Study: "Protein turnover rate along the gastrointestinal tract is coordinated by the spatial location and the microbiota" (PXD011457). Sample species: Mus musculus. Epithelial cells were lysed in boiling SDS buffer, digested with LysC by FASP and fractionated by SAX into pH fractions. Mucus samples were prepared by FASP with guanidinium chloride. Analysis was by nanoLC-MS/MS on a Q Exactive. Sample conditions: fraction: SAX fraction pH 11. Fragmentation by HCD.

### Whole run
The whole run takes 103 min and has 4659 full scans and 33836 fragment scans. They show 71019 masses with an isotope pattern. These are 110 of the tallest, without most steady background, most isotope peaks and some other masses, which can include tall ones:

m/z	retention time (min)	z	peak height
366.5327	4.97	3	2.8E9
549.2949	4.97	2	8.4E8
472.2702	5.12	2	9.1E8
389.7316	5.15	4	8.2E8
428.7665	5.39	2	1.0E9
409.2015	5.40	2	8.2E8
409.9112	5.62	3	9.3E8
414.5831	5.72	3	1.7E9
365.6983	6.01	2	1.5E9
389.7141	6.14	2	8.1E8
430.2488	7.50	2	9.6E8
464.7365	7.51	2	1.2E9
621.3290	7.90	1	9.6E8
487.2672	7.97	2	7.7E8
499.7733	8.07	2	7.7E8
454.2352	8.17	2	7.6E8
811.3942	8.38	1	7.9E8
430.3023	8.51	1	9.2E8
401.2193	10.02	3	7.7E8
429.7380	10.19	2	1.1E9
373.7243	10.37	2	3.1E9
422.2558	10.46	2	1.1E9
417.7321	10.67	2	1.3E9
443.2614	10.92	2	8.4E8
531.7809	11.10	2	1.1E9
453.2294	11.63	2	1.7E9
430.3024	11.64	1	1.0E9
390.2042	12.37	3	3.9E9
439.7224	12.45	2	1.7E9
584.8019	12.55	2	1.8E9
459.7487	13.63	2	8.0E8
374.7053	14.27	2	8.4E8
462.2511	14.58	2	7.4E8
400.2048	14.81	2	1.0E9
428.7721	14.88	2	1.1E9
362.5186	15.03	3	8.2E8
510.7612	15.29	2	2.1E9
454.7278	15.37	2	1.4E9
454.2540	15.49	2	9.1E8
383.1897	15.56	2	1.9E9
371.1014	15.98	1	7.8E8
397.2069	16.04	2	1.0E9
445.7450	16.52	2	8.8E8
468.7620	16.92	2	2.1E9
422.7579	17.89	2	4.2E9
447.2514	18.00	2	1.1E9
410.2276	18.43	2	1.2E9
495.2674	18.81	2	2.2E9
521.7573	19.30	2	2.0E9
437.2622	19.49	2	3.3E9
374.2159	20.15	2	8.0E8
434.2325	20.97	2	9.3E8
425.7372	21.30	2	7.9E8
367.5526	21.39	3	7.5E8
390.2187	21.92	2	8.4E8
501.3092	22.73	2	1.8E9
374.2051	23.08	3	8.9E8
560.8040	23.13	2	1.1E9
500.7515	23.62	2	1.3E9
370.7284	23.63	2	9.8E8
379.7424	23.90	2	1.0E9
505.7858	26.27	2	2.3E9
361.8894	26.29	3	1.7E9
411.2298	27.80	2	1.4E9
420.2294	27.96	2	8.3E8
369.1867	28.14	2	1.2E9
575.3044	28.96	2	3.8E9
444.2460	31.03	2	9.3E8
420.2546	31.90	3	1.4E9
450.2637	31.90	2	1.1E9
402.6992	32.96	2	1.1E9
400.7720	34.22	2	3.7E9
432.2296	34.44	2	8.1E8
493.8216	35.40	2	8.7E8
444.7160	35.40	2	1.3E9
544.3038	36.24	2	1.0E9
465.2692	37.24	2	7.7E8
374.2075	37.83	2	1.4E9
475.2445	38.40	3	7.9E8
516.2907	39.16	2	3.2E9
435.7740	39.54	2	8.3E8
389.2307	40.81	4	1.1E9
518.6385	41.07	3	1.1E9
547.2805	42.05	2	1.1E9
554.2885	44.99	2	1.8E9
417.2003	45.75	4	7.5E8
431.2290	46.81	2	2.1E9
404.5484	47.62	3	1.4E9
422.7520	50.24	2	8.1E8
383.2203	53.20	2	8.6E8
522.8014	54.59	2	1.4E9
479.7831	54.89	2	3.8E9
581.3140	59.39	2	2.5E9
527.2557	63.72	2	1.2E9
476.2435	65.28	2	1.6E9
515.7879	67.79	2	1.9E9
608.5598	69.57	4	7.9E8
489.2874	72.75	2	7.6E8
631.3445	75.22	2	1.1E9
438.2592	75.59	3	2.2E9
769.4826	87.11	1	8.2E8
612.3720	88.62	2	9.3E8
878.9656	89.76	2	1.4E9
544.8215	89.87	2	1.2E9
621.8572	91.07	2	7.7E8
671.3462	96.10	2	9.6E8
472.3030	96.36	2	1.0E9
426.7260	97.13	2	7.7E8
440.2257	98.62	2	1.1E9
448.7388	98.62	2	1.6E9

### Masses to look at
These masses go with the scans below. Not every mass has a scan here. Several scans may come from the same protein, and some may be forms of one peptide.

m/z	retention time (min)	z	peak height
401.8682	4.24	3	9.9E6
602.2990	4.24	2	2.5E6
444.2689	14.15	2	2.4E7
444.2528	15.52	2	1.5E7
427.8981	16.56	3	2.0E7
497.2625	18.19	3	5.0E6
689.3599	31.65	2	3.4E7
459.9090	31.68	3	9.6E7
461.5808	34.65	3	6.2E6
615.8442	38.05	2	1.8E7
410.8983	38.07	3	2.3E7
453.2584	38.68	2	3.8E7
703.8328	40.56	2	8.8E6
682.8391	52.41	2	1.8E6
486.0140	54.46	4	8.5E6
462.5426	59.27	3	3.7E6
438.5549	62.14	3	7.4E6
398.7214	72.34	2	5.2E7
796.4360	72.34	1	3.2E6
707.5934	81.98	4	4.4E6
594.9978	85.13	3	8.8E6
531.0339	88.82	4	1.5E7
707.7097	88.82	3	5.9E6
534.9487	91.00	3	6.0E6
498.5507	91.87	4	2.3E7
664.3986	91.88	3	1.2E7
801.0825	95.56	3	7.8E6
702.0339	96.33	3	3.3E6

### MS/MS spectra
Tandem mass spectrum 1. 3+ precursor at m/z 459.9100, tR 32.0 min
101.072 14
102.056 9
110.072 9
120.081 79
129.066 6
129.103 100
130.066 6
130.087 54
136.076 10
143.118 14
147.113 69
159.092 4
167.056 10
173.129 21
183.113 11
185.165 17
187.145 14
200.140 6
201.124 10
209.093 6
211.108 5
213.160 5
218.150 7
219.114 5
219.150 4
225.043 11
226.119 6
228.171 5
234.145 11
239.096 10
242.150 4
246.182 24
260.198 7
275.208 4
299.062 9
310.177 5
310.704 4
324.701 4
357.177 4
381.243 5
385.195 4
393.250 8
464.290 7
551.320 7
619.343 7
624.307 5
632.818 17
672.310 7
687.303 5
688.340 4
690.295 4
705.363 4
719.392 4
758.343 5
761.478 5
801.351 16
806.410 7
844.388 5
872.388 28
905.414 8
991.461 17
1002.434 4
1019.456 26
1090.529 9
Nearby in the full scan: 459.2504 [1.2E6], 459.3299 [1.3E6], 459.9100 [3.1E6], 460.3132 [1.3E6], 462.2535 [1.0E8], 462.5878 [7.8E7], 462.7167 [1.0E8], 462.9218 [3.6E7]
Peak labels:
| m/z | ion |
|---|---|
| 147.11 | y1 |
| 246.18 | y2 |
| 393.25 | y3 |
| 464.29 | y4 |
| 632.82 | y11++ |
| 129.10 | y1-H2O |
| 130.09 | y1-NH3 |
| 228.17 | y2-H2O |
| 624.31 | y11-NH3++ |
| 211.11 | b2-NH3 |
| 200.14 | a2 |
| 385.20 | int. NNR |
| 102.06 | Imm-E |
| 120.08 | Imm-F |
Call: INNRASEEAFVK
Posterior probability: 90%
Protein: a variant or close relative of Clathrin light chain B (Cltb, Q6IRU5)

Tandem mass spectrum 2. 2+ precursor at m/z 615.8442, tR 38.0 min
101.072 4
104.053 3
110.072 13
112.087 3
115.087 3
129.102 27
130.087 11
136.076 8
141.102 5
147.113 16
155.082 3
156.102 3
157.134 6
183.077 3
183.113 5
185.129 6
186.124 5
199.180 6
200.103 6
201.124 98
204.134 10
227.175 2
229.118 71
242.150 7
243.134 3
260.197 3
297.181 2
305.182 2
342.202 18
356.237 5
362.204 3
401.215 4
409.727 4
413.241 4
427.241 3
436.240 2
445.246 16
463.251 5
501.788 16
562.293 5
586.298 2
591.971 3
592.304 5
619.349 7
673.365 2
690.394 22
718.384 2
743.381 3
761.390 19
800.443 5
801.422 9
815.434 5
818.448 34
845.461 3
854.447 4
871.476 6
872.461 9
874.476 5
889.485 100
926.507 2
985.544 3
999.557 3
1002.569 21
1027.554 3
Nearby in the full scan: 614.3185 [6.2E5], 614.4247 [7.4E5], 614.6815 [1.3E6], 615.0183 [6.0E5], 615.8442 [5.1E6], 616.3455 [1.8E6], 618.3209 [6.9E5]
Peak labels:
| m/z | ion |
|---|---|
| 147.11 | y1 |
| 204.13 | y2 |
| 305.18 | y3 |
| 362.20 | y4 |
| 463.25 | y5 |
| 619.35 | y6 |
| 690.39 | y7 |
| 818.45 | y8 |
| 409.73 | y8++ |
| 889.49 | y9 |
| 445.25 | y9++ |
| 1002.57 | y10 |
| 501.79 | y10++ |
| 229.12 | b2 |
| 342.20 | b3 |
| 413.24 | b4 |
| 926.51 | b9 |
| 1027.55 | b10 |
| 129.10 | y1-H2O |
| 130.09 | y1-NH3 |
| 186.12 | y2-H2O |
| 673.37 | y7-NH3 |
| 800.44 | y8-H2O |
| 801.42 | y8-NH3 |
| 401.22 | y8-NH3++ |
| 871.48 | y9-H2O |
| 872.46 | y9-NH3 |
| 436.24 | y9-H2O++ |
| 985.54 | y10-NH3 |
| 201.12 | a2 |
| 999.56 | a10 |
| 157.13 | int. IA-CO |
| 185.13 | int. IA |
| 199.18 | int. LI-CO |
| 200.10 | int. AQ |
| 227.18 | int. LI |
| 427.24 | int. AQAR |
| 101.07 | Imm-Q |
| 112.09 | Imm-R-NH3 |
Call: DLIAQARTGTGK
Posterior probability: 99%
Protein: Nucleolar RNA helicase 2 (Ddx21, Q9JIK5) (or a close relative)

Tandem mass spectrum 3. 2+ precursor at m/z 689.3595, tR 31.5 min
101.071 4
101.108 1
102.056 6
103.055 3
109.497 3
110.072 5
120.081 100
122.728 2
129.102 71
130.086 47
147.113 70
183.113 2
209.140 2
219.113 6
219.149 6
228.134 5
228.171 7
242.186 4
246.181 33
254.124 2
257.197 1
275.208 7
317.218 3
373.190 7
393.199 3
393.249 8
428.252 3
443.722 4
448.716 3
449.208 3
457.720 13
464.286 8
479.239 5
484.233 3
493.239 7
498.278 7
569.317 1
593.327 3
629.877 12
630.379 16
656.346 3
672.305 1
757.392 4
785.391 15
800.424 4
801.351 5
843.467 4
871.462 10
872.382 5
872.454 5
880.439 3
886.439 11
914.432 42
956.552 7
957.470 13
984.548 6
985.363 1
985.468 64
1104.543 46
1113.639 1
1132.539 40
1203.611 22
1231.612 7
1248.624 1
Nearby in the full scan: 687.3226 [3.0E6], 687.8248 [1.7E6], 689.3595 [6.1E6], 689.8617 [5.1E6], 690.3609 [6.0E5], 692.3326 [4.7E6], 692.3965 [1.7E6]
Same neutral mass as scan 1, at another charge and at about the same time. Shared peaks include that scan's y1, y2, y3 and y4.
Peak labels:
| m/z | ion |
|---|---|
| 147.11 | y1 |
| 246.18 | y2 |
| 393.25 | y3 |
| 464.29 | y4 |
| 593.33 | y5 |
| 880.44 | y8 |
| 228.13 | b2 |
| 498.28 | b4 |
| 569.32 | b5 |
| 656.35 | b6 |
| 785.39 | b7 |
| 393.20 | b7++ |
| 914.43 | b8 |
| 457.72 | b8++ |
| 985.47 | b9 |
| 493.24 | b9++ |
| 1132.54 | b10 |
| 1231.61 | b11 |
| 129.10 | y1-H2O |
| 130.09 | y1-NH3 |
| 228.17 | y2-H2O |
| 448.72 | b8-H2O++ |
| 449.21 | b8-NH3++ |
| 484.23 | b9-H2O++ |
| 757.39 | a7 |
| 886.44 | a8 |
| 957.47 | a9 |
| 1104.54 | a10 |
| 1203.61 | a11 |
| 219.11 | int. AF |
| 101.11 | Imm-K |
| 102.06 | Imm-E |
| 120.08 | Imm-F |
Call: INNRASEEAFVK
Posterior probability: 99%
Protein: a variant or close relative of Clathrin light chain B (Cltb, Q6IRU5)

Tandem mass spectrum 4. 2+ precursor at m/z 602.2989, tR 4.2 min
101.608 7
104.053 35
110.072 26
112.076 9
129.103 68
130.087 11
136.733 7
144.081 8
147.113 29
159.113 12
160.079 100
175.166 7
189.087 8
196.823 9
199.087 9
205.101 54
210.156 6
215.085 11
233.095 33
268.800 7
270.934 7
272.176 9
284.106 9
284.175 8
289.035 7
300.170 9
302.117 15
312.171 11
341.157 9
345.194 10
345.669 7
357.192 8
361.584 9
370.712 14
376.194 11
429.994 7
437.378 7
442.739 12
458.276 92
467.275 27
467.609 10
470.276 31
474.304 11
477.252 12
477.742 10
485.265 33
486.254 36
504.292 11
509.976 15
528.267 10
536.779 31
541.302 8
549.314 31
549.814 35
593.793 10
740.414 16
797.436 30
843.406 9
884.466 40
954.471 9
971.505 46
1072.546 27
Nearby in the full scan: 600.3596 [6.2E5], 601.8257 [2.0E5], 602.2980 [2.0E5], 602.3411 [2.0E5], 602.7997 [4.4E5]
Peak labels:
| m/z | ion |
|---|---|
| 147.11 | y1 |
| 504.29 | y4 |
| 740.41 | y6 |
| 370.71 | y6++ |
| 797.44 | y7 |
| 884.47 | y8 |
| 442.74 | y8++ |
| 971.51 | y9 |
| 486.25 | y9++ |
| 1072.55 | y10 |
| 536.78 | y10++ |
| 233.10 | b2 |
| 129.10 | y1-H2O |
| 130.09 | y1-NH3 |
| 954.47 | y9-NH3 |
| 477.25 | y9-H2O++ |
| 477.74 | y9-NH3++ |
| 528.27 | y10-NH3++ |
| 215.09 | b2-H2O |
| 302.12 | b3-H2O |
| 205.10 | a2 |
| 189.09 | int. TS |
| 104.05 | Imm-M |
| 110.07 | Imm-H |
Call: MTSSGHVRNSK
Posterior probability: 99%
Protein: LLGL scribble cell polarity complex component 2 (Llgl2, Q3TJ91)

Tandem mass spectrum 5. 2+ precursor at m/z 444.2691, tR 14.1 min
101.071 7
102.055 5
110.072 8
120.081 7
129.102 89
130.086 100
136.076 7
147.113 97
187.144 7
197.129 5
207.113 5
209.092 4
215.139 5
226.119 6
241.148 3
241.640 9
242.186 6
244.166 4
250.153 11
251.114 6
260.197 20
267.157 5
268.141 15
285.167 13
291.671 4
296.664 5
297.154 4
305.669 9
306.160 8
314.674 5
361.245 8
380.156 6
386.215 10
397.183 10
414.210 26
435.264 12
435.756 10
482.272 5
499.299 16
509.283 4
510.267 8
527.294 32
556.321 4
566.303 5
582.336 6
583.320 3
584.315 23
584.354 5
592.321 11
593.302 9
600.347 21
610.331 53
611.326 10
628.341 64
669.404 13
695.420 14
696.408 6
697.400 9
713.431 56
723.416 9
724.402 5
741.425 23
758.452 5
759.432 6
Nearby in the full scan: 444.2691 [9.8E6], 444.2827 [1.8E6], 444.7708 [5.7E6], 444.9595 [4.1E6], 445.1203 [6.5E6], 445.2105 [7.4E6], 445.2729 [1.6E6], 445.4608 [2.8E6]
Peak labels:
| m/z | ion |
|---|---|
| 147.11 | y1 |
| 260.20 | y2 |
| 361.25 | y3 |
| 285.17 | b2 |
| 414.21 | b3 |
| 527.29 | b4 |
| 628.34 | b5 |
| 314.67 | b5++ |
| 741.43 | b6 |
| 129.10 | y1-H2O |
| 130.09 | y1-NH3 |
| 242.19 | y2-H2O |
| 267.16 | b2-H2O |
| 268.14 | b2-NH3 |
| 397.18 | b3-NH3 |
| 509.28 | b4-H2O |
| 510.27 | b4-NH3 |
| 610.33 | b5-H2O |
| 305.67 | b5-H2O++ |
| 306.16 | b5-NH3++ |
| 723.42 | b6-H2O |
| 724.40 | b6-NH3 |
| 101.07 | a1 |
| 386.22 | a3 |
| 499.30 | a4 |
| 600.35 | a5 |
| 713.43 | a6 |
| 435.26 | precursor-H2O++ |
| 435.76 | precursor-NH3++ |
| 187.14 | int. IT-CO |
| 197.13 | int. IT-H2O |
| 215.14 | int. IT |
| 102.06 | Imm-E |
Call: QREITLK
Posterior probability: 95%
Protein: Nucleolar RNA helicase 2 (Ddx21, Q9JIK5) (or a close relative)

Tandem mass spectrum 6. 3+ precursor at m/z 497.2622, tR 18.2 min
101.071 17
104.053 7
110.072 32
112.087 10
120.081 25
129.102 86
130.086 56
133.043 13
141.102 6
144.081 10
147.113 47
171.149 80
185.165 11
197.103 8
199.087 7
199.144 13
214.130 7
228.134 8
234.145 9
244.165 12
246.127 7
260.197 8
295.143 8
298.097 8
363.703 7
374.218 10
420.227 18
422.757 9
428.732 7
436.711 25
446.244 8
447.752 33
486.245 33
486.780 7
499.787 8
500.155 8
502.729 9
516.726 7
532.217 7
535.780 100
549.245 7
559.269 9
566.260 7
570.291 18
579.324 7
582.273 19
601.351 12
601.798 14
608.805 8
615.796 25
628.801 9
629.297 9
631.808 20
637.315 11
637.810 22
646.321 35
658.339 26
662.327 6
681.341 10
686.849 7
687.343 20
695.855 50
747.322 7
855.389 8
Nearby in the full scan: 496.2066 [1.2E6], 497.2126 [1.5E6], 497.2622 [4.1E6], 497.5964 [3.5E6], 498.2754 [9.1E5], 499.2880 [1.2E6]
Peak labels:
| m/z | ion |
|---|---|
| 147.11 | y1 |
| 260.20 | y2 |
| 420.23 | y3 |
| 646.32 | y10++ |
| 695.86 | y11++ |
| 199.14 | b2 |
| 428.73 | b7++ |
| 535.78 | b9++ |
| 615.80 | b10++ |
| 129.10 | y1-H2O |
| 130.09 | y1-NH3 |
| 637.32 | y10-H2O++ |
| 637.81 | y10-NH3++ |
| 686.85 | y11-H2O++ |
| 687.34 | y11-NH3++ |
| 171.15 | a2 |
| 214.13 | int. GR |
| 228.13 | int. VQ |
| 101.07 | Imm-Q |
| 112.09 | Imm-R-NH3 |
| 133.04 | Imm-C(cam) |
Call: VVQC[+57.0215]GRRVDC[+57.0215]LK
Posterior probability: 99%
Protein: Cysteine sulfinic acid decarboxylase (Csad, Q9DBE0)

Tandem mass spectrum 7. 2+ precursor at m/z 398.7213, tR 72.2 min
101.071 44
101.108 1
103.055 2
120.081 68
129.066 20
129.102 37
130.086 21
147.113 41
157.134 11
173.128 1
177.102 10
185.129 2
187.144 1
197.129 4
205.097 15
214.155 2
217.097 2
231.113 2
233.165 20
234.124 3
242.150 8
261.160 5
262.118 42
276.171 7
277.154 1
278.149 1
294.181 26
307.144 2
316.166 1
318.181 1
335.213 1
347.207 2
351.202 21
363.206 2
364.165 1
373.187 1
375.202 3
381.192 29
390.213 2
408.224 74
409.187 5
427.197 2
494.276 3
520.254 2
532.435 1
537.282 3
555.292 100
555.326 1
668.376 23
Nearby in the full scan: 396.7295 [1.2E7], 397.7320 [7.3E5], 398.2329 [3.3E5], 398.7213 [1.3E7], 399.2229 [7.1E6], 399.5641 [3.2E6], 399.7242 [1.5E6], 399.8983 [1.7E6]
Peak labels:
| m/z | ion |
|---|---|
| 147.11 | y1 |
| 294.18 | y2 |
| 351.20 | y3 |
| 408.22 | y4 |
| 555.29 | y5 |
| 278.15 | y5++ |
| 668.38 | y6 |
| 129.07 | b2 |
| 242.15 | b3 |
| 129.10 | y1-H2O |
| 130.09 | y1-NH3 |
| 276.17 | y2-H2O |
| 277.15 | y2-NH3 |
| 390.21 | y4-H2O |
| 101.07 | a2 |
| 214.16 | a3 |
| 157.13 | int. AI-CO |
| 177.10 | int. FG-CO |
| 185.13 | int. AI |
| 205.10 | int. FG |
| 233.17 | int. IF-CO |
| 261.16 | int. IF |
| 262.12 | int. FGG |
| 318.18 | int. IFG |
| 375.20 | int. IFGG |
| 409.19 | int. FGGF |
| 101.11 | Imm-K |
| 120.08 | Imm-F |
Call: GAIFGGFK
Posterior probability: 99%
Protein: Alcohol dehydrogenase 1 (Adh1, P00329)

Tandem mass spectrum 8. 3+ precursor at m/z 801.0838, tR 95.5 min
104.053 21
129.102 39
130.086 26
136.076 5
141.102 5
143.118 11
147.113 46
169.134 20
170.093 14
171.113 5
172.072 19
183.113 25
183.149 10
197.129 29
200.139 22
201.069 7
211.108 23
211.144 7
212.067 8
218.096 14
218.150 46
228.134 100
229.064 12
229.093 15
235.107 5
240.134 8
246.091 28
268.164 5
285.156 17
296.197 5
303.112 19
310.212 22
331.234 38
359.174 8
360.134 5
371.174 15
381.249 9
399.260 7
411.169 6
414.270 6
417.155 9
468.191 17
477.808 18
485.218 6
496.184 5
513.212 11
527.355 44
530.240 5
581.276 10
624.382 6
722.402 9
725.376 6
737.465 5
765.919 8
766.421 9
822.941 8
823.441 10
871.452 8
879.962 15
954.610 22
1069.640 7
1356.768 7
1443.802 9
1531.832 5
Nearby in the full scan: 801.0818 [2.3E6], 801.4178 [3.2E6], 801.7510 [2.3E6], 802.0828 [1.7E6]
Peak labels:
| m/z | ion |
|---|---|
| 147.11 | y1 |
| 218.15 | y2 |
| 331.23 | y3 |
| 527.36 | y5 |
| 954.61 | y9 |
| 477.81 | y9++ |
| 1069.64 | y10 |
| 1356.77 | y13 |
| 1443.80 | y14 |
| 722.40 | y14++ |
| 765.92 | y15++ |
| 822.94 | y16++ |
| 879.96 | y17++ |
| 725.38 | y21+++ |
| 228.13 | b2 |
| 359.17 | b3 |
| 530.24 | b5 |
| 129.10 | y1-H2O |
| 130.09 | y1-NH3 |
| 871.45 | y17-NH3++ |
| 211.11 | b2-NH3 |
| 513.21 | b5-NH3 |
| 200.14 | a2 |
| 143.12 | int. GI-CO |
| 169.13 | int. PV-CO |
| 171.11 | int. GI |
| 172.07 | int. NG |
| 183.15 | int. IP-CO |
| 197.13 | int. PV |
| 211.14 | int. IP |
| 218.10 | int. NM-CO |
| 229.09 | int. NN |
| 246.09 | int. NM |
| 285.16 | int. NGI |
| 303.11 | int. MNG |
| 310.21 | int. IPV |
| 360.13 | int. NMN |
| 381.25 | int. PVLA |
| 417.16 | int. NMNG |
| 104.05 | Imm-M |
| 766.42 | y15++ iso1 |
| 823.44 | y16++ iso1 |
Call: INMNGINNSSGMVDARSIPVLAK
Posterior probability: 99%
Protein: Ubiquitin-conjugating enzyme E2 variant 2 (Ube2v2, Q9D2M8)

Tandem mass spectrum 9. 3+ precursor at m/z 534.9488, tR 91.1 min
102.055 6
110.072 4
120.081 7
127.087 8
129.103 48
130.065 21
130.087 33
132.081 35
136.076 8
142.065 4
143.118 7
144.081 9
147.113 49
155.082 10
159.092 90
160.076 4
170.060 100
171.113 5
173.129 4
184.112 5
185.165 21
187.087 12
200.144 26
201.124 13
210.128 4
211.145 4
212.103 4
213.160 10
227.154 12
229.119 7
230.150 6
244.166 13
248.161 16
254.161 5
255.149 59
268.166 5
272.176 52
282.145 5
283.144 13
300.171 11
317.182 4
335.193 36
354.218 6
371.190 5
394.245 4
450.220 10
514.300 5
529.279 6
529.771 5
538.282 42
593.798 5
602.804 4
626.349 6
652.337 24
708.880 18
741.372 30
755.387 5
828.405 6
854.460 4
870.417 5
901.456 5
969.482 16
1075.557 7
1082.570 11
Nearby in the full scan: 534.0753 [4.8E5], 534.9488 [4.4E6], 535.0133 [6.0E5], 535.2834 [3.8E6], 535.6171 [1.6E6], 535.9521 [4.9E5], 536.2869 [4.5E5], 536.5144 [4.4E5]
Peak labels:
| m/z | ion |
|---|---|
| 147.11 | y1 |
| 248.16 | y2 |
| 335.19 | y3 |
| 450.22 | y4 |
| 1075.56 | y9 |
| 538.28 | y9++ |
| 602.80 | y10++ |
| 652.34 | y11++ |
| 708.88 | y12++ |
| 300.17 | b2 |
| 129.10 | y1-H2O |
| 130.09 | y1-NH3 |
| 230.15 | y2-H2O |
| 317.18 | y3-H2O |
| 529.77 | y9-NH3++ |
| 593.80 | y10-H2O++ |
| 272.18 | a2 |
| 185.17 | int. LV-CO |
| 201.12 | int. VE-CO |
| 213.16 | int. LV |
| 229.12 | int. VE |
| 254.16 | int. PR |
| 626.35 | int. PRC[+57.0215]LV |
| 741.37 | int. PRC[+57.0215]LVD |
| 102.06 | Imm-E |
| 159.09 | Imm-W |
Call: WLVEPRC[+57.0215]LVDSTK
Posterior probability: 99%
Protein: LLGL scribble cell polarity complex component 2 (Llgl2, Q3TJ91)

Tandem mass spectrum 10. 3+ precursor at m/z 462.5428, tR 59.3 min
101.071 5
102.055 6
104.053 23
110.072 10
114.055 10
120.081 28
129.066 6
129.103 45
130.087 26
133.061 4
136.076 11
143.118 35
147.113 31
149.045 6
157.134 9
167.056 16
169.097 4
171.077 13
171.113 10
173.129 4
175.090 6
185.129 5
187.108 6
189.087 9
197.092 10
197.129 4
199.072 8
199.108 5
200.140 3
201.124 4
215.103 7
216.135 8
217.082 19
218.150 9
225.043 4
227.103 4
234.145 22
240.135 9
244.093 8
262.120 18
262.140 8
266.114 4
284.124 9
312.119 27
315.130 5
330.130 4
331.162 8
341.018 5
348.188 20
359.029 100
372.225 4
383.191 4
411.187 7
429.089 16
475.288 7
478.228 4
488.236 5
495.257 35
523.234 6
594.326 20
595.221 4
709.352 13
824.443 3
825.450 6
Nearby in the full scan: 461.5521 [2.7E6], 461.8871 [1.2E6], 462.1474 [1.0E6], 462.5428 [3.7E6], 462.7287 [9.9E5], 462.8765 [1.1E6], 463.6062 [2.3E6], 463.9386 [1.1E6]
Peak labels: nothing assigned
Call: not identified

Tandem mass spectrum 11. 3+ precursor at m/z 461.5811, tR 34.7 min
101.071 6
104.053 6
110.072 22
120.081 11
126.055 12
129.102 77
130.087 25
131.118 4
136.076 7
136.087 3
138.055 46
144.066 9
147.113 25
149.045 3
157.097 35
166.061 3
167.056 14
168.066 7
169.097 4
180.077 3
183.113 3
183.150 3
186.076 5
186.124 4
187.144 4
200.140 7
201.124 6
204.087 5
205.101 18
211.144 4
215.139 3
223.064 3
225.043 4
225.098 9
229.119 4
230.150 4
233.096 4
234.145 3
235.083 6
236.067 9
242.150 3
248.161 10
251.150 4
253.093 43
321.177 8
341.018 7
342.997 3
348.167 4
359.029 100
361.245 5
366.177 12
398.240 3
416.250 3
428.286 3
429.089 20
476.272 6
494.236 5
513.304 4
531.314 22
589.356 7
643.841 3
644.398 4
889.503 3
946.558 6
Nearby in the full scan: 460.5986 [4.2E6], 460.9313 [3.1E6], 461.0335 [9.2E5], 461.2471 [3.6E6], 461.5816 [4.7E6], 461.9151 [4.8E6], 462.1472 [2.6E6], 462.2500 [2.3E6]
Peak labels:
| m/z | ion |
|---|---|
| 147.11 | y1 |
| 248.16 | y2 |
| 361.25 | y3 |
| 476.27 | y4 |
| 589.36 | y5 |
| 889.50 | y8 |
| 253.09 | b2 |
| 366.18 | b3 |
| 494.24 | b4 |
| 129.10 | y1-H2O |
| 130.09 | y1-NH3 |
| 230.15 | y2-H2O |
| 235.08 | b2-H2O |
| 348.17 | b3-H2O |
| 225.10 | a2 |
| 101.07 | Imm-Q |
| 110.07 | Imm-H |
Call: DHLQN[+0.9840]GKLDLTK
Posterior probability: 90%
Protein: Nucleolar RNA helicase 2 (Ddx21, Q9JIK5)

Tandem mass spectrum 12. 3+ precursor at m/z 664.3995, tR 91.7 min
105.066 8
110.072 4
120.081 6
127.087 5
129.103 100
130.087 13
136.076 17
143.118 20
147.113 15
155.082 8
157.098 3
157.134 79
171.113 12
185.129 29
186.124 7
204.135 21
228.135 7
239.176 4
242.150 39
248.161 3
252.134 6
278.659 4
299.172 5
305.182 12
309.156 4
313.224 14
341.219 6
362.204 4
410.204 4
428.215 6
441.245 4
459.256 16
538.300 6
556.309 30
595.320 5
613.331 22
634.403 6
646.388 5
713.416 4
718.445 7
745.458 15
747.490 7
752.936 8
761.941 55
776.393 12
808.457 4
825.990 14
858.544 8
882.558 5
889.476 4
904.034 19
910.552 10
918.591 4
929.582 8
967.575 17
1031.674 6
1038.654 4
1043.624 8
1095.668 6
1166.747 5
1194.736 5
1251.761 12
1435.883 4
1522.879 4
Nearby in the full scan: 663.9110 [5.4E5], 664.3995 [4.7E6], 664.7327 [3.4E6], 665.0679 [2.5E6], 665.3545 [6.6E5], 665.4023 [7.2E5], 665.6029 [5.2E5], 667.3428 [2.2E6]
Peak labels:
| m/z | ion |
|---|---|
| 147.11 | y1 |
| 204.14 | y2 |
| 305.18 | y3 |
| 362.20 | y4 |
| 459.26 | y5 |
| 556.31 | y6 |
| 278.66 | y6++ |
| 613.33 | y7 |
| 776.39 | y8 |
| 889.48 | y9 |
| 713.42 | y14++ |
| 1522.88 | y15 |
| 761.94 | y15++ |
| 825.99 | y16++ |
| 904.03 | y18++ |
| 185.13 | b2 |
| 242.15 | b3 |
| 341.22 | b4 |
| 1435.88 | b14 |
| 718.45 | b14++ |
| 129.10 | y1-H2O |
| 130.09 | y1-NH3 |
| 186.12 | y2-H2O |
| 441.25 | y5-H2O |
| 538.30 | y6-H2O |
| 595.32 | y7-H2O |
| 752.94 | y15-H2O++ |
| 646.39 | b7-NH3 |
| 157.13 | a2 |
| 313.22 | a4 |
| 127.09 | int. GP-CO |
| 155.08 | int. GP |
| 157.10 | int. GV |
| 252.13 | int. GPP |
| 309.16 | int. GPPG |
| 410.20 | int. PPGTG |
| 634.40 | int. PPRGIL |
| 136.08 | Imm-Y |
Call: AIGVKPPRGILLYGPPGTGK
Posterior probability: 99%
Protein: Transitional endoplasmic reticulum ATPase (Vcp, Q01853)
Probable second peptide in the scan: GLLNAIVIRETK (2+, m/z 663.91): b2 171.11, y2 248.16, y6 745.46, y7 858.54, y8 929.58, y9 1043.62

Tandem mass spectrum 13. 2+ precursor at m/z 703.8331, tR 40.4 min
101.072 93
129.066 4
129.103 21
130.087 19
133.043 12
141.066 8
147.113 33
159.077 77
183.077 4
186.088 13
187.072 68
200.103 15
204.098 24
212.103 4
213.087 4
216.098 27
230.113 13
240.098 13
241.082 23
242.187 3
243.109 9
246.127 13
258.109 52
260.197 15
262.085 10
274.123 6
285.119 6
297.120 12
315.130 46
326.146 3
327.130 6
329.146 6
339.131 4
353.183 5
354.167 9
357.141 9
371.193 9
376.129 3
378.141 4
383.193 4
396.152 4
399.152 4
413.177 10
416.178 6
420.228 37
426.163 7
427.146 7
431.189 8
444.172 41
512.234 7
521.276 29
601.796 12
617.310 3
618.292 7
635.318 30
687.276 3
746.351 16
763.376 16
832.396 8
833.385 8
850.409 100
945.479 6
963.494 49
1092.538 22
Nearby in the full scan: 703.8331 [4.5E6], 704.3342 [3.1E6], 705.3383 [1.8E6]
Peak labels:
| m/z | ion |
|---|---|
| 147.11 | y1 |
| 260.20 | y2 |
| 420.23 | y3 |
| 521.28 | y4 |
| 635.32 | y5 |
| 763.38 | y6 |
| 850.41 | y7 |
| 963.49 | y8 |
| 1092.54 | y9 |
| 187.07 | b2 |
| 315.13 | b3 |
| 444.17 | b4 |
| 129.10 | y1-H2O |
| 130.09 | y1-NH3 |
| 242.19 | y2-H2O |
| 617.31 | y5-H2O |
| 618.29 | y5-NH3 |
| 746.35 | y6-NH3 |
| 832.40 | y7-H2O |
| 833.39 | y7-NH3 |
| 945.48 | y8-H2O |
| 601.80 | y10-H2O++ |
| 297.12 | b3-H2O |
| 426.16 | b4-H2O |
| 427.15 | b4-NH3 |
| 159.08 | a2 |
| 416.18 | a4 |
| 200.10 | int. AQ |
| 216.10 | int. SQ |
| 230.11 | int. QE-CO |
| 240.10 | int. QE-H2O |
| 243.11 | int. QN |
| 246.13 | int. C[+57.0215]I-CO |
| 258.11 | int. QE |
| 262.09 | int. TC[+57.0215] |
| 274.12 | int. C[+57.0215]I |
| 329.15 | int. AQE |
| 353.18 | int. QEL-H2O |
| 371.19 | int. QEL |
| 376.13 | int. NTC[+57.0215] |
| 431.19 | int. SQNT |
| 101.07 | Imm-Q |
| 133.04 | Imm-C(cam) |
Call: DAQELSQNTC[+57.0215]IK
Posterior probability: 99%
Protein: Nucleolar RNA helicase 2 (Ddx21, Q9JIK5)

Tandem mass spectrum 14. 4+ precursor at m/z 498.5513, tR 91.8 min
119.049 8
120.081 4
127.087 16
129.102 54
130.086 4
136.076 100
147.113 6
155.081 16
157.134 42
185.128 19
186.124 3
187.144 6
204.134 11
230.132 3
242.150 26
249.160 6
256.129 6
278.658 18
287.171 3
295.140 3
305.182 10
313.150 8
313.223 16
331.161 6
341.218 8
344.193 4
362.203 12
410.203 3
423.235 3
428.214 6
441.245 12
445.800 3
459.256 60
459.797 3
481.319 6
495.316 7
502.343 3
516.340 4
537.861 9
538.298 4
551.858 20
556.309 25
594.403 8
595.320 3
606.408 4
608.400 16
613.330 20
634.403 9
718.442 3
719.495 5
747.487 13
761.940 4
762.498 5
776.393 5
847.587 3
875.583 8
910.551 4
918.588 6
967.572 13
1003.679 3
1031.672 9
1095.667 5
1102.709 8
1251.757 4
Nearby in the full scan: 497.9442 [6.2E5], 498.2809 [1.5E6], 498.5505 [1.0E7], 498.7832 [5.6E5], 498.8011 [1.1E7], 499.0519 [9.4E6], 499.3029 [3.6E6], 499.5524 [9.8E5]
Same neutral mass as scan 12, at another charge and at about the same time. Shared peaks include that scan's y3, y4, y5, y6, y6++, y7, y8 and y15++.
Peak labels:
| m/z | ion |
|---|---|
| 147.11 | y1 |
| 204.13 | y2 |
| 305.18 | y3 |
| 362.20 | y4 |
| 459.26 | y5 |
| 230.13 | y5++ |
| 556.31 | y6 |
| 278.66 | y6++ |
| 613.33 | y7 |
| 776.39 | y8 |
| 761.94 | y15++ |
| 185.13 | b2 |
| 242.15 | b3 |
| 341.22 | b4 |
| 495.32 | b10++ |
| 1102.71 | b11 |
| 551.86 | b11++ |
| 608.40 | b12++ |
| 718.44 | b14++ |
| 129.10 | y1-H2O |
| 130.09 | y1-NH3 |
| 186.12 | y2-H2O |
| 287.17 | y3-H2O |
| 344.19 | y4-H2O |
| 441.25 | y5-H2O |
| 538.30 | y6-H2O |
| 595.32 | y7-H2O |
| 157.13 | a2 |
| 313.22 | a4 |
| 127.09 | int. GP-CO |
| 155.08 | int. GP |
| 256.13 | int. PGT |
| 313.15 | int. PGTG |
| 410.20 | int. PPGTG |
| 634.40 | int. PPRGIL |
| 136.08 | Imm-Y |
Call: AIGVKPPRGILLYGPPGTGK
Posterior probability: 99%
Protein: Transitional endoplasmic reticulum ATPase (Vcp, Q01853)

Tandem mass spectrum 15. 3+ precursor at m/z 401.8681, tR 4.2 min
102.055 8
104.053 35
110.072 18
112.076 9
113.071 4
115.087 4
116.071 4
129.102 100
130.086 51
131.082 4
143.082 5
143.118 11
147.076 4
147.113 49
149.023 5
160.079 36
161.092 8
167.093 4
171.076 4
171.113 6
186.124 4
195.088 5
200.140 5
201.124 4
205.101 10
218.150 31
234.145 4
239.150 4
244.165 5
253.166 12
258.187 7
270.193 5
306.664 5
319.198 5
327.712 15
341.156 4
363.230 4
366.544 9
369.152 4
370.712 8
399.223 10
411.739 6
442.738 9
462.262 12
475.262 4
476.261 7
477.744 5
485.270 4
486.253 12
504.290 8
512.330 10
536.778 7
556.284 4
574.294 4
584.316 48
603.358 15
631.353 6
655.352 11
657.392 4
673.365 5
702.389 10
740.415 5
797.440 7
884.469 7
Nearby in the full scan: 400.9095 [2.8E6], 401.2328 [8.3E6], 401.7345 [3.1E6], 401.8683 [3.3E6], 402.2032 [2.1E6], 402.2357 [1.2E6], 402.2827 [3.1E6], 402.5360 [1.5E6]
Same neutral mass as scan 4, in a different charge state and at about the same time. Shared peaks include scan 4's y4, y6, y6++, y7, y8, y8++, y9++ and y10++.
Peak labels:
| m/z | ion |
|---|---|
| 147.11 | y1 |
| 234.15 | y2 |
| 504.29 | y4 |
| 603.36 | y5 |
| 740.42 | y6 |
| 370.71 | y6++ |
| 797.44 | y7 |
| 399.22 | y7++ |
| 884.47 | y8 |
| 442.74 | y8++ |
| 486.25 | y9++ |
| 536.78 | y10++ |
| 129.10 | y1-H2O |
| 130.09 | y1-NH3 |
| 477.74 | y9-NH3++ |
| 205.10 | a2 |
| 369.15 | int. SSGH |
| 104.05 | Imm-M |
| 110.07 | Imm-H |
Call: MTSSGHVRNSK
Posterior probability: 99%
Protein: LLGL scribble cell polarity complex component 2 (Llgl2, Q3TJ91)

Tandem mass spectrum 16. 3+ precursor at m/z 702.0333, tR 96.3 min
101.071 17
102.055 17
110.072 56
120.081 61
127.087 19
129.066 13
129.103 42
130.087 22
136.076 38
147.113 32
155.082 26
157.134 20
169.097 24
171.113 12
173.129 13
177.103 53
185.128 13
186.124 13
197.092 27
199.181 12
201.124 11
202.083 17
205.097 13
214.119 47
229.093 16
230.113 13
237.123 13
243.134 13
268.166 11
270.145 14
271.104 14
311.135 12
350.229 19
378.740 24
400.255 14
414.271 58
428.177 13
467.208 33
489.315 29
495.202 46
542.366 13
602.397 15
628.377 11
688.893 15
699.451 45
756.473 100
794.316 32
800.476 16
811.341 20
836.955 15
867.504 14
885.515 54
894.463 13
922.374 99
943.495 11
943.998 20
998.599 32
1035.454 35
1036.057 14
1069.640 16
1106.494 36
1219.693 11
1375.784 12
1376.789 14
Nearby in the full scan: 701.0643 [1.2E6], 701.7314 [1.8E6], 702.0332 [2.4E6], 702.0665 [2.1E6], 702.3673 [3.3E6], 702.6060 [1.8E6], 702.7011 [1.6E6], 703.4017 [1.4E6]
Peak labels:
| m/z | ion |
|---|---|
| 147.11 | y1 |
| 489.32 | y4 |
| 602.40 | y5 |
| 699.45 | y6 |
| 350.23 | y6++ |
| 756.47 | y7 |
| 378.74 | y7++ |
| 885.52 | y8 |
| 998.60 | y9 |
| 1069.64 | y10 |
| 495.20 | b4 |
| 794.32 | b7 |
| 922.37 | b8 |
| 1035.45 | b9 |
| 1106.49 | b10 |
| 129.10 | y1-H2O |
| 130.09 | y1-NH3 |
| 867.50 | y8-H2O |
| 467.21 | a4 |
| 127.09 | int. GP-CO |
| 155.08 | int. GP |
| 157.13 | int. LA-CO |
| 173.13 | int. LS-CO |
| 185.13 | int. LA |
| 201.12 | int. LS |
| 243.13 | int. LE |
| 268.17 | int. GPL |
| 428.18 | int. PSDQ |
| 101.07 | Imm-Q |
| 102.06 | Imm-E |
| 110.07 | Imm-H |
Call: C[+39.9949]TLHPSDQLALEGPLSRVK
Posterior probability: 70%
Protein: LLGL scribble cell polarity complex component 2 (Llgl2, Q3TJ91), if the peptide is right

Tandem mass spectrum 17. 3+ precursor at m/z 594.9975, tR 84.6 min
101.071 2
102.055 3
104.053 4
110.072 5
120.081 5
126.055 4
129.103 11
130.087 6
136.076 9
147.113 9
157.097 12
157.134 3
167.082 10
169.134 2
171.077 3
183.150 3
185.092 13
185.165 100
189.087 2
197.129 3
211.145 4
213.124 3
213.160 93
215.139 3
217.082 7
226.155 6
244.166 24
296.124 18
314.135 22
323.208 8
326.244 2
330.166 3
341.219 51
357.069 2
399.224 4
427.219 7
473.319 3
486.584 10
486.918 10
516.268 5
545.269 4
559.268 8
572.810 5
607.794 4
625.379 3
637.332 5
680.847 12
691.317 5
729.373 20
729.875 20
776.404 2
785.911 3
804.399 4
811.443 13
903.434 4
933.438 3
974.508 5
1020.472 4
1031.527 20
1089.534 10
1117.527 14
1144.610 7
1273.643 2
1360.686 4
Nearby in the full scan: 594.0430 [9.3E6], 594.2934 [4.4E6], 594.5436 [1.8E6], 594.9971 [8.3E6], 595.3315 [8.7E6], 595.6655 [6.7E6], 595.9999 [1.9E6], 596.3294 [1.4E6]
Peak labels:
| m/z | ion |
|---|---|
| 147.11 | y1 |
| 244.17 | y2 |
| 341.22 | y3 |
| 625.38 | y6 |
| 811.44 | y8 |
| 974.51 | y9 |
| 1031.53 | y10 |
| 516.27 | y10++ |
| 1144.61 | y11 |
| 572.81 | y11++ |
| 1273.64 | y12 |
| 637.33 | y12++ |
| 1360.69 | y13 |
| 680.85 | y13++ |
| 729.37 | y14++ |
| 486.58 | y14+++ |
| 785.91 | y15++ |
| 213.16 | b2 |
| 326.24 | b3 |
| 129.10 | y1-H2O |
| 130.09 | y1-NH3 |
| 226.16 | y2-H2O |
| 323.21 | y3-H2O |
| 185.17 | a2 |
| 157.10 | int. PS-CO |
| 167.08 | int. PS-H2O |
| 183.15 | int. IP-CO |
| 185.09 | int. PS |
| 189.09 | int. SE-CO |
| 211.15 | int. IP |
| 217.08 | int. SE |
| 296.12 | int. PSE-H2O |
| 314.14 | int. PSE |
| 330.17 | int. SEL |
| 427.22 | int. IPSE |
| 102.06 | Imm-E |
| 136.08 | Imm-Y |
| 486.92 | y14+++ iso1 |
| 729.88 | y14++ iso1 |
Call: LVIPSELGYGERGAPPK
Posterior probability: 99%
Protein: Peptidyl-prolyl cis-trans isomerase FKBP2 (Fkbp2, P45878)

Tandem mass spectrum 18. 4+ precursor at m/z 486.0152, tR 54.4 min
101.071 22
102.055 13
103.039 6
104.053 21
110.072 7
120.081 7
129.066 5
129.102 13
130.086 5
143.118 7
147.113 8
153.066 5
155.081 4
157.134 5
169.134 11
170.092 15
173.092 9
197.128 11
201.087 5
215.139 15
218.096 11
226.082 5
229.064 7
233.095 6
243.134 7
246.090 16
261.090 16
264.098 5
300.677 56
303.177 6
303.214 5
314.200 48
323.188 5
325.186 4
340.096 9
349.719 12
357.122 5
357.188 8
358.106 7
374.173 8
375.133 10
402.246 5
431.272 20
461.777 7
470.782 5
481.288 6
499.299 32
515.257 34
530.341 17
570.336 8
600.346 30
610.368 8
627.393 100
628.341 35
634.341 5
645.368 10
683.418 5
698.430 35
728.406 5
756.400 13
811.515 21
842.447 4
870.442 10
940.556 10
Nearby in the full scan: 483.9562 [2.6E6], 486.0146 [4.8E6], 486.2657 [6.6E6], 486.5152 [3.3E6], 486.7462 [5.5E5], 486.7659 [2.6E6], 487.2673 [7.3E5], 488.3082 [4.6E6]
Peak labels:
| m/z | ion |
|---|---|
| 147.11 | y1 |
| 303.21 | y2 |
| 431.27 | y3 |
| 530.34 | y4 |
| 627.39 | y5 |
| 314.20 | y5++ |
| 698.43 | y6 |
| 349.72 | y6++ |
| 811.52 | y7 |
| 940.56 | y8 |
| 470.78 | y8++ |
| 201.09 | b2 |
| 357.19 | b3 |
| 515.26 | b5 |
| 628.34 | b6 |
| 756.40 | b7 |
| 870.44 | b8 |
| 129.10 | y1-H2O |
| 130.09 | y1-NH3 |
| 610.37 | y5-NH3 |
| 461.78 | y8-H2O++ |
| 170.09 | b3-H2O++ |
| 173.09 | a2 |
| 600.35 | a6 |
| 728.41 | a7 |
| 842.45 | a8 |
| 169.13 | int. PV-CO |
| 197.13 | int. PV |
| 215.14 | int. EL-CO |
| 218.10 | int. NM-CO |
| 233.10 | int. ME-CO |
| 243.13 | int. EL |
| 246.09 | int. NM |
| 261.09 | int. ME |
| 325.19 | int. PVQ |
| 357.12 | int. NME-H2O |
| 374.17 | int. MEL |
| 375.13 | int. NME |
| 481.29 | int. PVQR |
| 101.07 | Imm-Q |
| 102.06 | Imm-E |
| 104.05 | Imm-M |
Call: AERTGLQNMELAPVQRK
Posterior probability: 99%
Protein: LLGL scribble cell polarity complex component 2 (Llgl2, Q3TJ91)

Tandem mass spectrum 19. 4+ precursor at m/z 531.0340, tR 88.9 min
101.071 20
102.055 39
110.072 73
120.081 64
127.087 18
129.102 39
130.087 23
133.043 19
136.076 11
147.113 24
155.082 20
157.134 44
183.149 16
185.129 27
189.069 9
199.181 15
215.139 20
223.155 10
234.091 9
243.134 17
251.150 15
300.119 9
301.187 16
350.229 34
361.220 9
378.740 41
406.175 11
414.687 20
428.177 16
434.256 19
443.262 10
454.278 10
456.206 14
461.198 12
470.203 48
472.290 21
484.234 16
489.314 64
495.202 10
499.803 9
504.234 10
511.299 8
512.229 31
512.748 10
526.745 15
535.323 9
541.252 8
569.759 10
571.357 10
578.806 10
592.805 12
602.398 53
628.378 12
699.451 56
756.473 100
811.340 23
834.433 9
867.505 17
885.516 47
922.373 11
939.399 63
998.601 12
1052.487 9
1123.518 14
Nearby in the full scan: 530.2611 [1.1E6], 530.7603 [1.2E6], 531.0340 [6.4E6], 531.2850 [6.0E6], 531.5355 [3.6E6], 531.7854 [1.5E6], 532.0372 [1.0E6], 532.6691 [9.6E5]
Peak labels:
| m/z | ion |
|---|---|
| 147.11 | y1 |
| 489.31 | y4 |
| 602.40 | y5 |
| 699.45 | y6 |
| 350.23 | y6++ |
| 756.47 | y7 |
| 378.74 | y7++ |
| 885.52 | y8 |
| 443.26 | y8++ |
| 998.60 | y9 |
| 499.80 | y9++ |
| 535.32 | y10++ |
| 512.23 | b4 |
| 811.34 | b7 |
| 406.18 | b7++ |
| 939.40 | b8 |
| 470.20 | b8++ |
| 1052.49 | b9 |
| 526.75 | b9++ |
| 1123.52 | b10 |
| 129.10 | y1-H2O |
| 130.09 | y1-NH3 |
| 472.29 | y4-NH3 |
| 867.51 | y8-H2O |
| 434.26 | y8-H2O++ |
| 922.37 | b8-NH3 |
| 461.20 | b8-H2O++ |
| 133.04 | a1 |
| 234.09 | a2 |
| 484.23 | a4 |
| 127.09 | int. GP-CO |
| 155.08 | int. GP |
| 157.13 | int. LA-CO |
| 185.13 | int. LA |
| 215.14 | int. TL |
| 223.16 | int. LH-CO |
| 243.13 | int. LE |
| 251.15 | int. LH |
| 300.12 | int. PSD |
| 428.18 | int. PSDQ |
| 454.28 | int. PLSR |
| 101.07 | Imm-Q |
| 102.06 | Imm-E |
| 110.07 | Imm-H |
Call: C[+57.0215]TLHPSDQLALEGPLSRVK
Posterior probability: 99%
Protein: LLGL scribble cell polarity complex component 2 (Llgl2, Q3TJ91)

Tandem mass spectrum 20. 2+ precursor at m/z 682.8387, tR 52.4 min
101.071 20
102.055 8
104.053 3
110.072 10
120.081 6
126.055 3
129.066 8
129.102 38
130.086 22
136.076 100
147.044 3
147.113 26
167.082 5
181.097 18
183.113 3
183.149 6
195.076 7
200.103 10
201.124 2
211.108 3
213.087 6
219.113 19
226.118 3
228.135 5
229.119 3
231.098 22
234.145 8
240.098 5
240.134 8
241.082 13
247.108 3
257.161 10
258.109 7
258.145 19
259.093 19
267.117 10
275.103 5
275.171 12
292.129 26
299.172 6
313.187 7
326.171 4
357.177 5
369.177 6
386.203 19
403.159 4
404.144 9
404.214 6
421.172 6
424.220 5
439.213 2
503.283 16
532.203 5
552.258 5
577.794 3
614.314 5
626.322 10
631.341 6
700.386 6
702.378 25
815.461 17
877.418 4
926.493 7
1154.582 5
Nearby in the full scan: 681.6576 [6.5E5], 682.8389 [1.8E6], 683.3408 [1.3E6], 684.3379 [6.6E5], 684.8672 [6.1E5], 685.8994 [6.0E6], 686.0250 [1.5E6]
Peak labels:
| m/z | ion |
|---|---|
| 147.11 | y1 |
| 275.17 | y2 |
| 404.21 | y3 |
| 503.28 | y4 |
| 631.34 | y5 |
| 702.38 | y6 |
| 815.46 | y7 |
| 259.09 | b2 |
| 129.10 | y1-H2O |
| 130.09 | y1-NH3 |
| 257.16 | y2-H2O |
| 258.15 | y2-NH3 |
| 386.20 | y3-H2O |
| 614.31 | y5-NH3 |
| 926.49 | y8-NH3 |
| 241.08 | b2-H2O |
| 404.14 | b3-H2O |
| 532.20 | b4-H2O |
| 102.06 | a1 |
| 231.10 | a2 |
| 200.10 | int. AQ |
| 201.12 | int. VE-CO |
| 211.11 | int. VE-H2O |
| 228.14 | int. QV |
| 229.12 | int. VE |
| 240.10 | int. EQ-H2O |
| 258.11 | int. EQ |
| 292.13 | int. YQ |
| 299.17 | int. AQV |
| 313.19 | int. QLA |
| 357.18 | int. QVE |
| 403.16 | int. EYQ-H2O |
| 421.17 | int. EYQ |
| 101.07 | Imm-Q |
| 136.08 | Imm-Y |
Call: EEYQLAQVEQK
Posterior probability: 99%
Protein: Nucleolar RNA helicase 2 (Ddx21, Q9JIK5)

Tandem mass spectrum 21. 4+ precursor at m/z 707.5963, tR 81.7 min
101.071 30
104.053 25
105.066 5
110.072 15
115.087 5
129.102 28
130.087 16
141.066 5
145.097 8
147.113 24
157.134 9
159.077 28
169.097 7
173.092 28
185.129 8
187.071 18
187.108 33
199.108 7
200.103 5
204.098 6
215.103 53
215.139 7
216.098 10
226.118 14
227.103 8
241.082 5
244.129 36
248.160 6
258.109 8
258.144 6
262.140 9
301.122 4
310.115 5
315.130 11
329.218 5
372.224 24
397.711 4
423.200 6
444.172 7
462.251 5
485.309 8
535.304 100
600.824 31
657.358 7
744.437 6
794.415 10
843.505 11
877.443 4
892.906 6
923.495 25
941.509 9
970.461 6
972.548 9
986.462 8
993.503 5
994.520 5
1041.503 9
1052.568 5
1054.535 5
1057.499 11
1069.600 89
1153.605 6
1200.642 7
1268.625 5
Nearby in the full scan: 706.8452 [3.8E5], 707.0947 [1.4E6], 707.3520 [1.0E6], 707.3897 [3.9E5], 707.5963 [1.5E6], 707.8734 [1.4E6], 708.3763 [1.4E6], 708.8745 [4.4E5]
Peak labels:
| m/z | ion |
|---|---|
| 147.11 | y1 |
| 372.22 | y3 |
| 485.31 | y4 |
| 657.36 | y6 |
| 794.42 | y7 |
| 397.71 | y7++ |
| 187.07 | b2 |
| 315.13 | b3 |
| 444.17 | b4 |
| 129.10 | y1-H2O |
| 130.09 | y1-NH3 |
| 258.14 | y2-NH3 |
| 159.08 | a2 |
| 101.07 | Imm-Q |
| 110.07 | Imm-H |
Call: DAQELSQNTC[+57.0215]IKQDAQSLHGDIPQK selected as M+3
Posterior probability: 90%
Protein: Nucleolar RNA helicase 2 (Ddx21, Q9JIK5)

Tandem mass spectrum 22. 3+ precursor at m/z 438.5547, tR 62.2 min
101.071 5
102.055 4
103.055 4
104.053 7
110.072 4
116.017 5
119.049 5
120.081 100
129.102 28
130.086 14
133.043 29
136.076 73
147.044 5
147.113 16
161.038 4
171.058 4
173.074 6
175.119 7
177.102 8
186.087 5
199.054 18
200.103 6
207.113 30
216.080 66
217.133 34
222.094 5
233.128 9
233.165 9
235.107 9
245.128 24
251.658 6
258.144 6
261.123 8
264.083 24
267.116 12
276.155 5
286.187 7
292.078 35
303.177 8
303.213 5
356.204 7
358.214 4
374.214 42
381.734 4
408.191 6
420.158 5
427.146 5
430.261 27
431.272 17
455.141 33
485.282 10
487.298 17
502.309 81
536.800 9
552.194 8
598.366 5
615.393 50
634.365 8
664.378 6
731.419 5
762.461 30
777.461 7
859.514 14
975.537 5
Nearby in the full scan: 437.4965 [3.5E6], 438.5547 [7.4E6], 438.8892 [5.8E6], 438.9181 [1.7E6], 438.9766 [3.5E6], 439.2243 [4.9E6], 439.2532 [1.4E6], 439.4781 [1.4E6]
Peak labels:
| m/z | ion |
|---|---|
| 147.11 | y1 |
| 303.21 | y2 |
| 431.27 | y3 |
| 502.31 | y4 |
| 251.66 | y4++ |
| 615.39 | y5 |
| 762.46 | y6 |
| 381.73 | y6++ |
| 859.51 | y7 |
| 430.26 | y7++ |
| 292.08 | b2 |
| 455.14 | b3 |
| 552.19 | b4 |
| 129.10 | y1-H2O |
| 130.09 | y1-NH3 |
| 286.19 | y2-NH3 |
| 485.28 | y4-NH3 |
| 598.37 | y5-NH3 |
| 133.04 | a1 |
| 264.08 | a2 |
| 427.15 | a3 |
| 200.10 | int. AQ |
| 217.13 | int. PF-CO |
| 233.13 | int. YP-CO |
| 245.13 | int. PF |
| 261.12 | int. YP |
| 356.20 | int. AQR |
| 358.21 | int. PFI |
| 408.19 | int. YPF |
| 101.07 | Imm-Q |
| 104.05 | Imm-M |
| 120.08 | Imm-F |
| 136.08 | Imm-Y |
Call: C[+57.0215]MYPFIAQRK
Posterior probability: 99%
Protein: Retinol dehydrogenase 10 (Rdh10, Q8VCH7)

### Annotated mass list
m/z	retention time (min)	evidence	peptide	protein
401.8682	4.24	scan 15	MTSSGHVRNSK	Llgl2
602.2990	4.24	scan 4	MTSSGHVRNSK	Llgl2
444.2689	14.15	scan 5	QREITLK	Ddx21 (or a close relative)
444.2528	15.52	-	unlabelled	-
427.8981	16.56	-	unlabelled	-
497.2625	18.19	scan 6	VVQC[+57.0215]GRRVDC[+57.0215]LK	Csad
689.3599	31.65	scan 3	INNRASEEAFVK	a variant or close relative of Cltb
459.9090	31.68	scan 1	INNRASEEAFVK	a variant or close relative of Cltb
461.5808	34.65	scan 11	DHLQN[+0.9840]GKLDLTK	Ddx21
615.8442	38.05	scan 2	DLIAQARTGTGK	Ddx21 (or a close relative)
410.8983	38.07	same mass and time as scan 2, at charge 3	DLIAQARTGTGK	Ddx21 (or a close relative)
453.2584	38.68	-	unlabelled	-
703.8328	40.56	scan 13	DAQELSQNTC[+57.0215]IK	Ddx21
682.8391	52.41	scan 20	EEYQLAQVEQK	Ddx21
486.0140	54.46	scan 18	AERTGLQNMELAPVQRK	Llgl2
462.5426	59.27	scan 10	unlabelled	-
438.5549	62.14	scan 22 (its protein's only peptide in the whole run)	C[+57.0215]MYPFIAQRK	Rdh10 (rests on one peptide)
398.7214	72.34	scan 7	GAIFGGFK	Adh1
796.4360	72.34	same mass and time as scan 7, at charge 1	GAIFGGFK	Adh1
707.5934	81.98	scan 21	DAQELSQNTC[+57.0215]IKQDAQSLHGDIPQK selected as M+3	Ddx21
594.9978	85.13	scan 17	LVIPSELGYGERGAPPK	Fkbp2
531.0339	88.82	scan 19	C[+57.0215]TLHPSDQLALEGPLSRVK	Llgl2
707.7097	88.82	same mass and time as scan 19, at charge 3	C[+57.0215]TLHPSDQLALEGPLSRVK	Llgl2
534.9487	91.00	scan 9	WLVEPRC[+57.0215]LVDSTK	Llgl2
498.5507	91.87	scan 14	AIGVKPPRGILLYGPPGTGK	Vcp
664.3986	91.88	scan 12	AIGVKPPRGILLYGPPGTGK	Vcp
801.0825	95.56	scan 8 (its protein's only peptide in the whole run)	INMNGINNSSGMVDARSIPVLAK	Ube2v2 (rests on one peptide)
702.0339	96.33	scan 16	C[+39.9949]TLHPSDQLALEGPLSRVK (uncertain)	Llgl2, if the peptide is right

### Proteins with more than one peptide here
- Scans 2, 5, 11, 13, 20 and 21: 6 peptides of Nucleolar RNA helicase 2 (Ddx21, Q9JIK5). These scans cover residues 297-308, 393-404, 522-553 and 617-627 of its 851 residues. 2 of the peptides could also come from a close relative.
- Scans 4, 9, 15, 18 and 19: 4 peptides of LLGL scribble cell polarity complex component 2 (Llgl2, Q3TJ91). These scans cover residues 626-644, 685-701, 929-941 and 958-968 of its 1027 residues. Scan 16 may belong here too.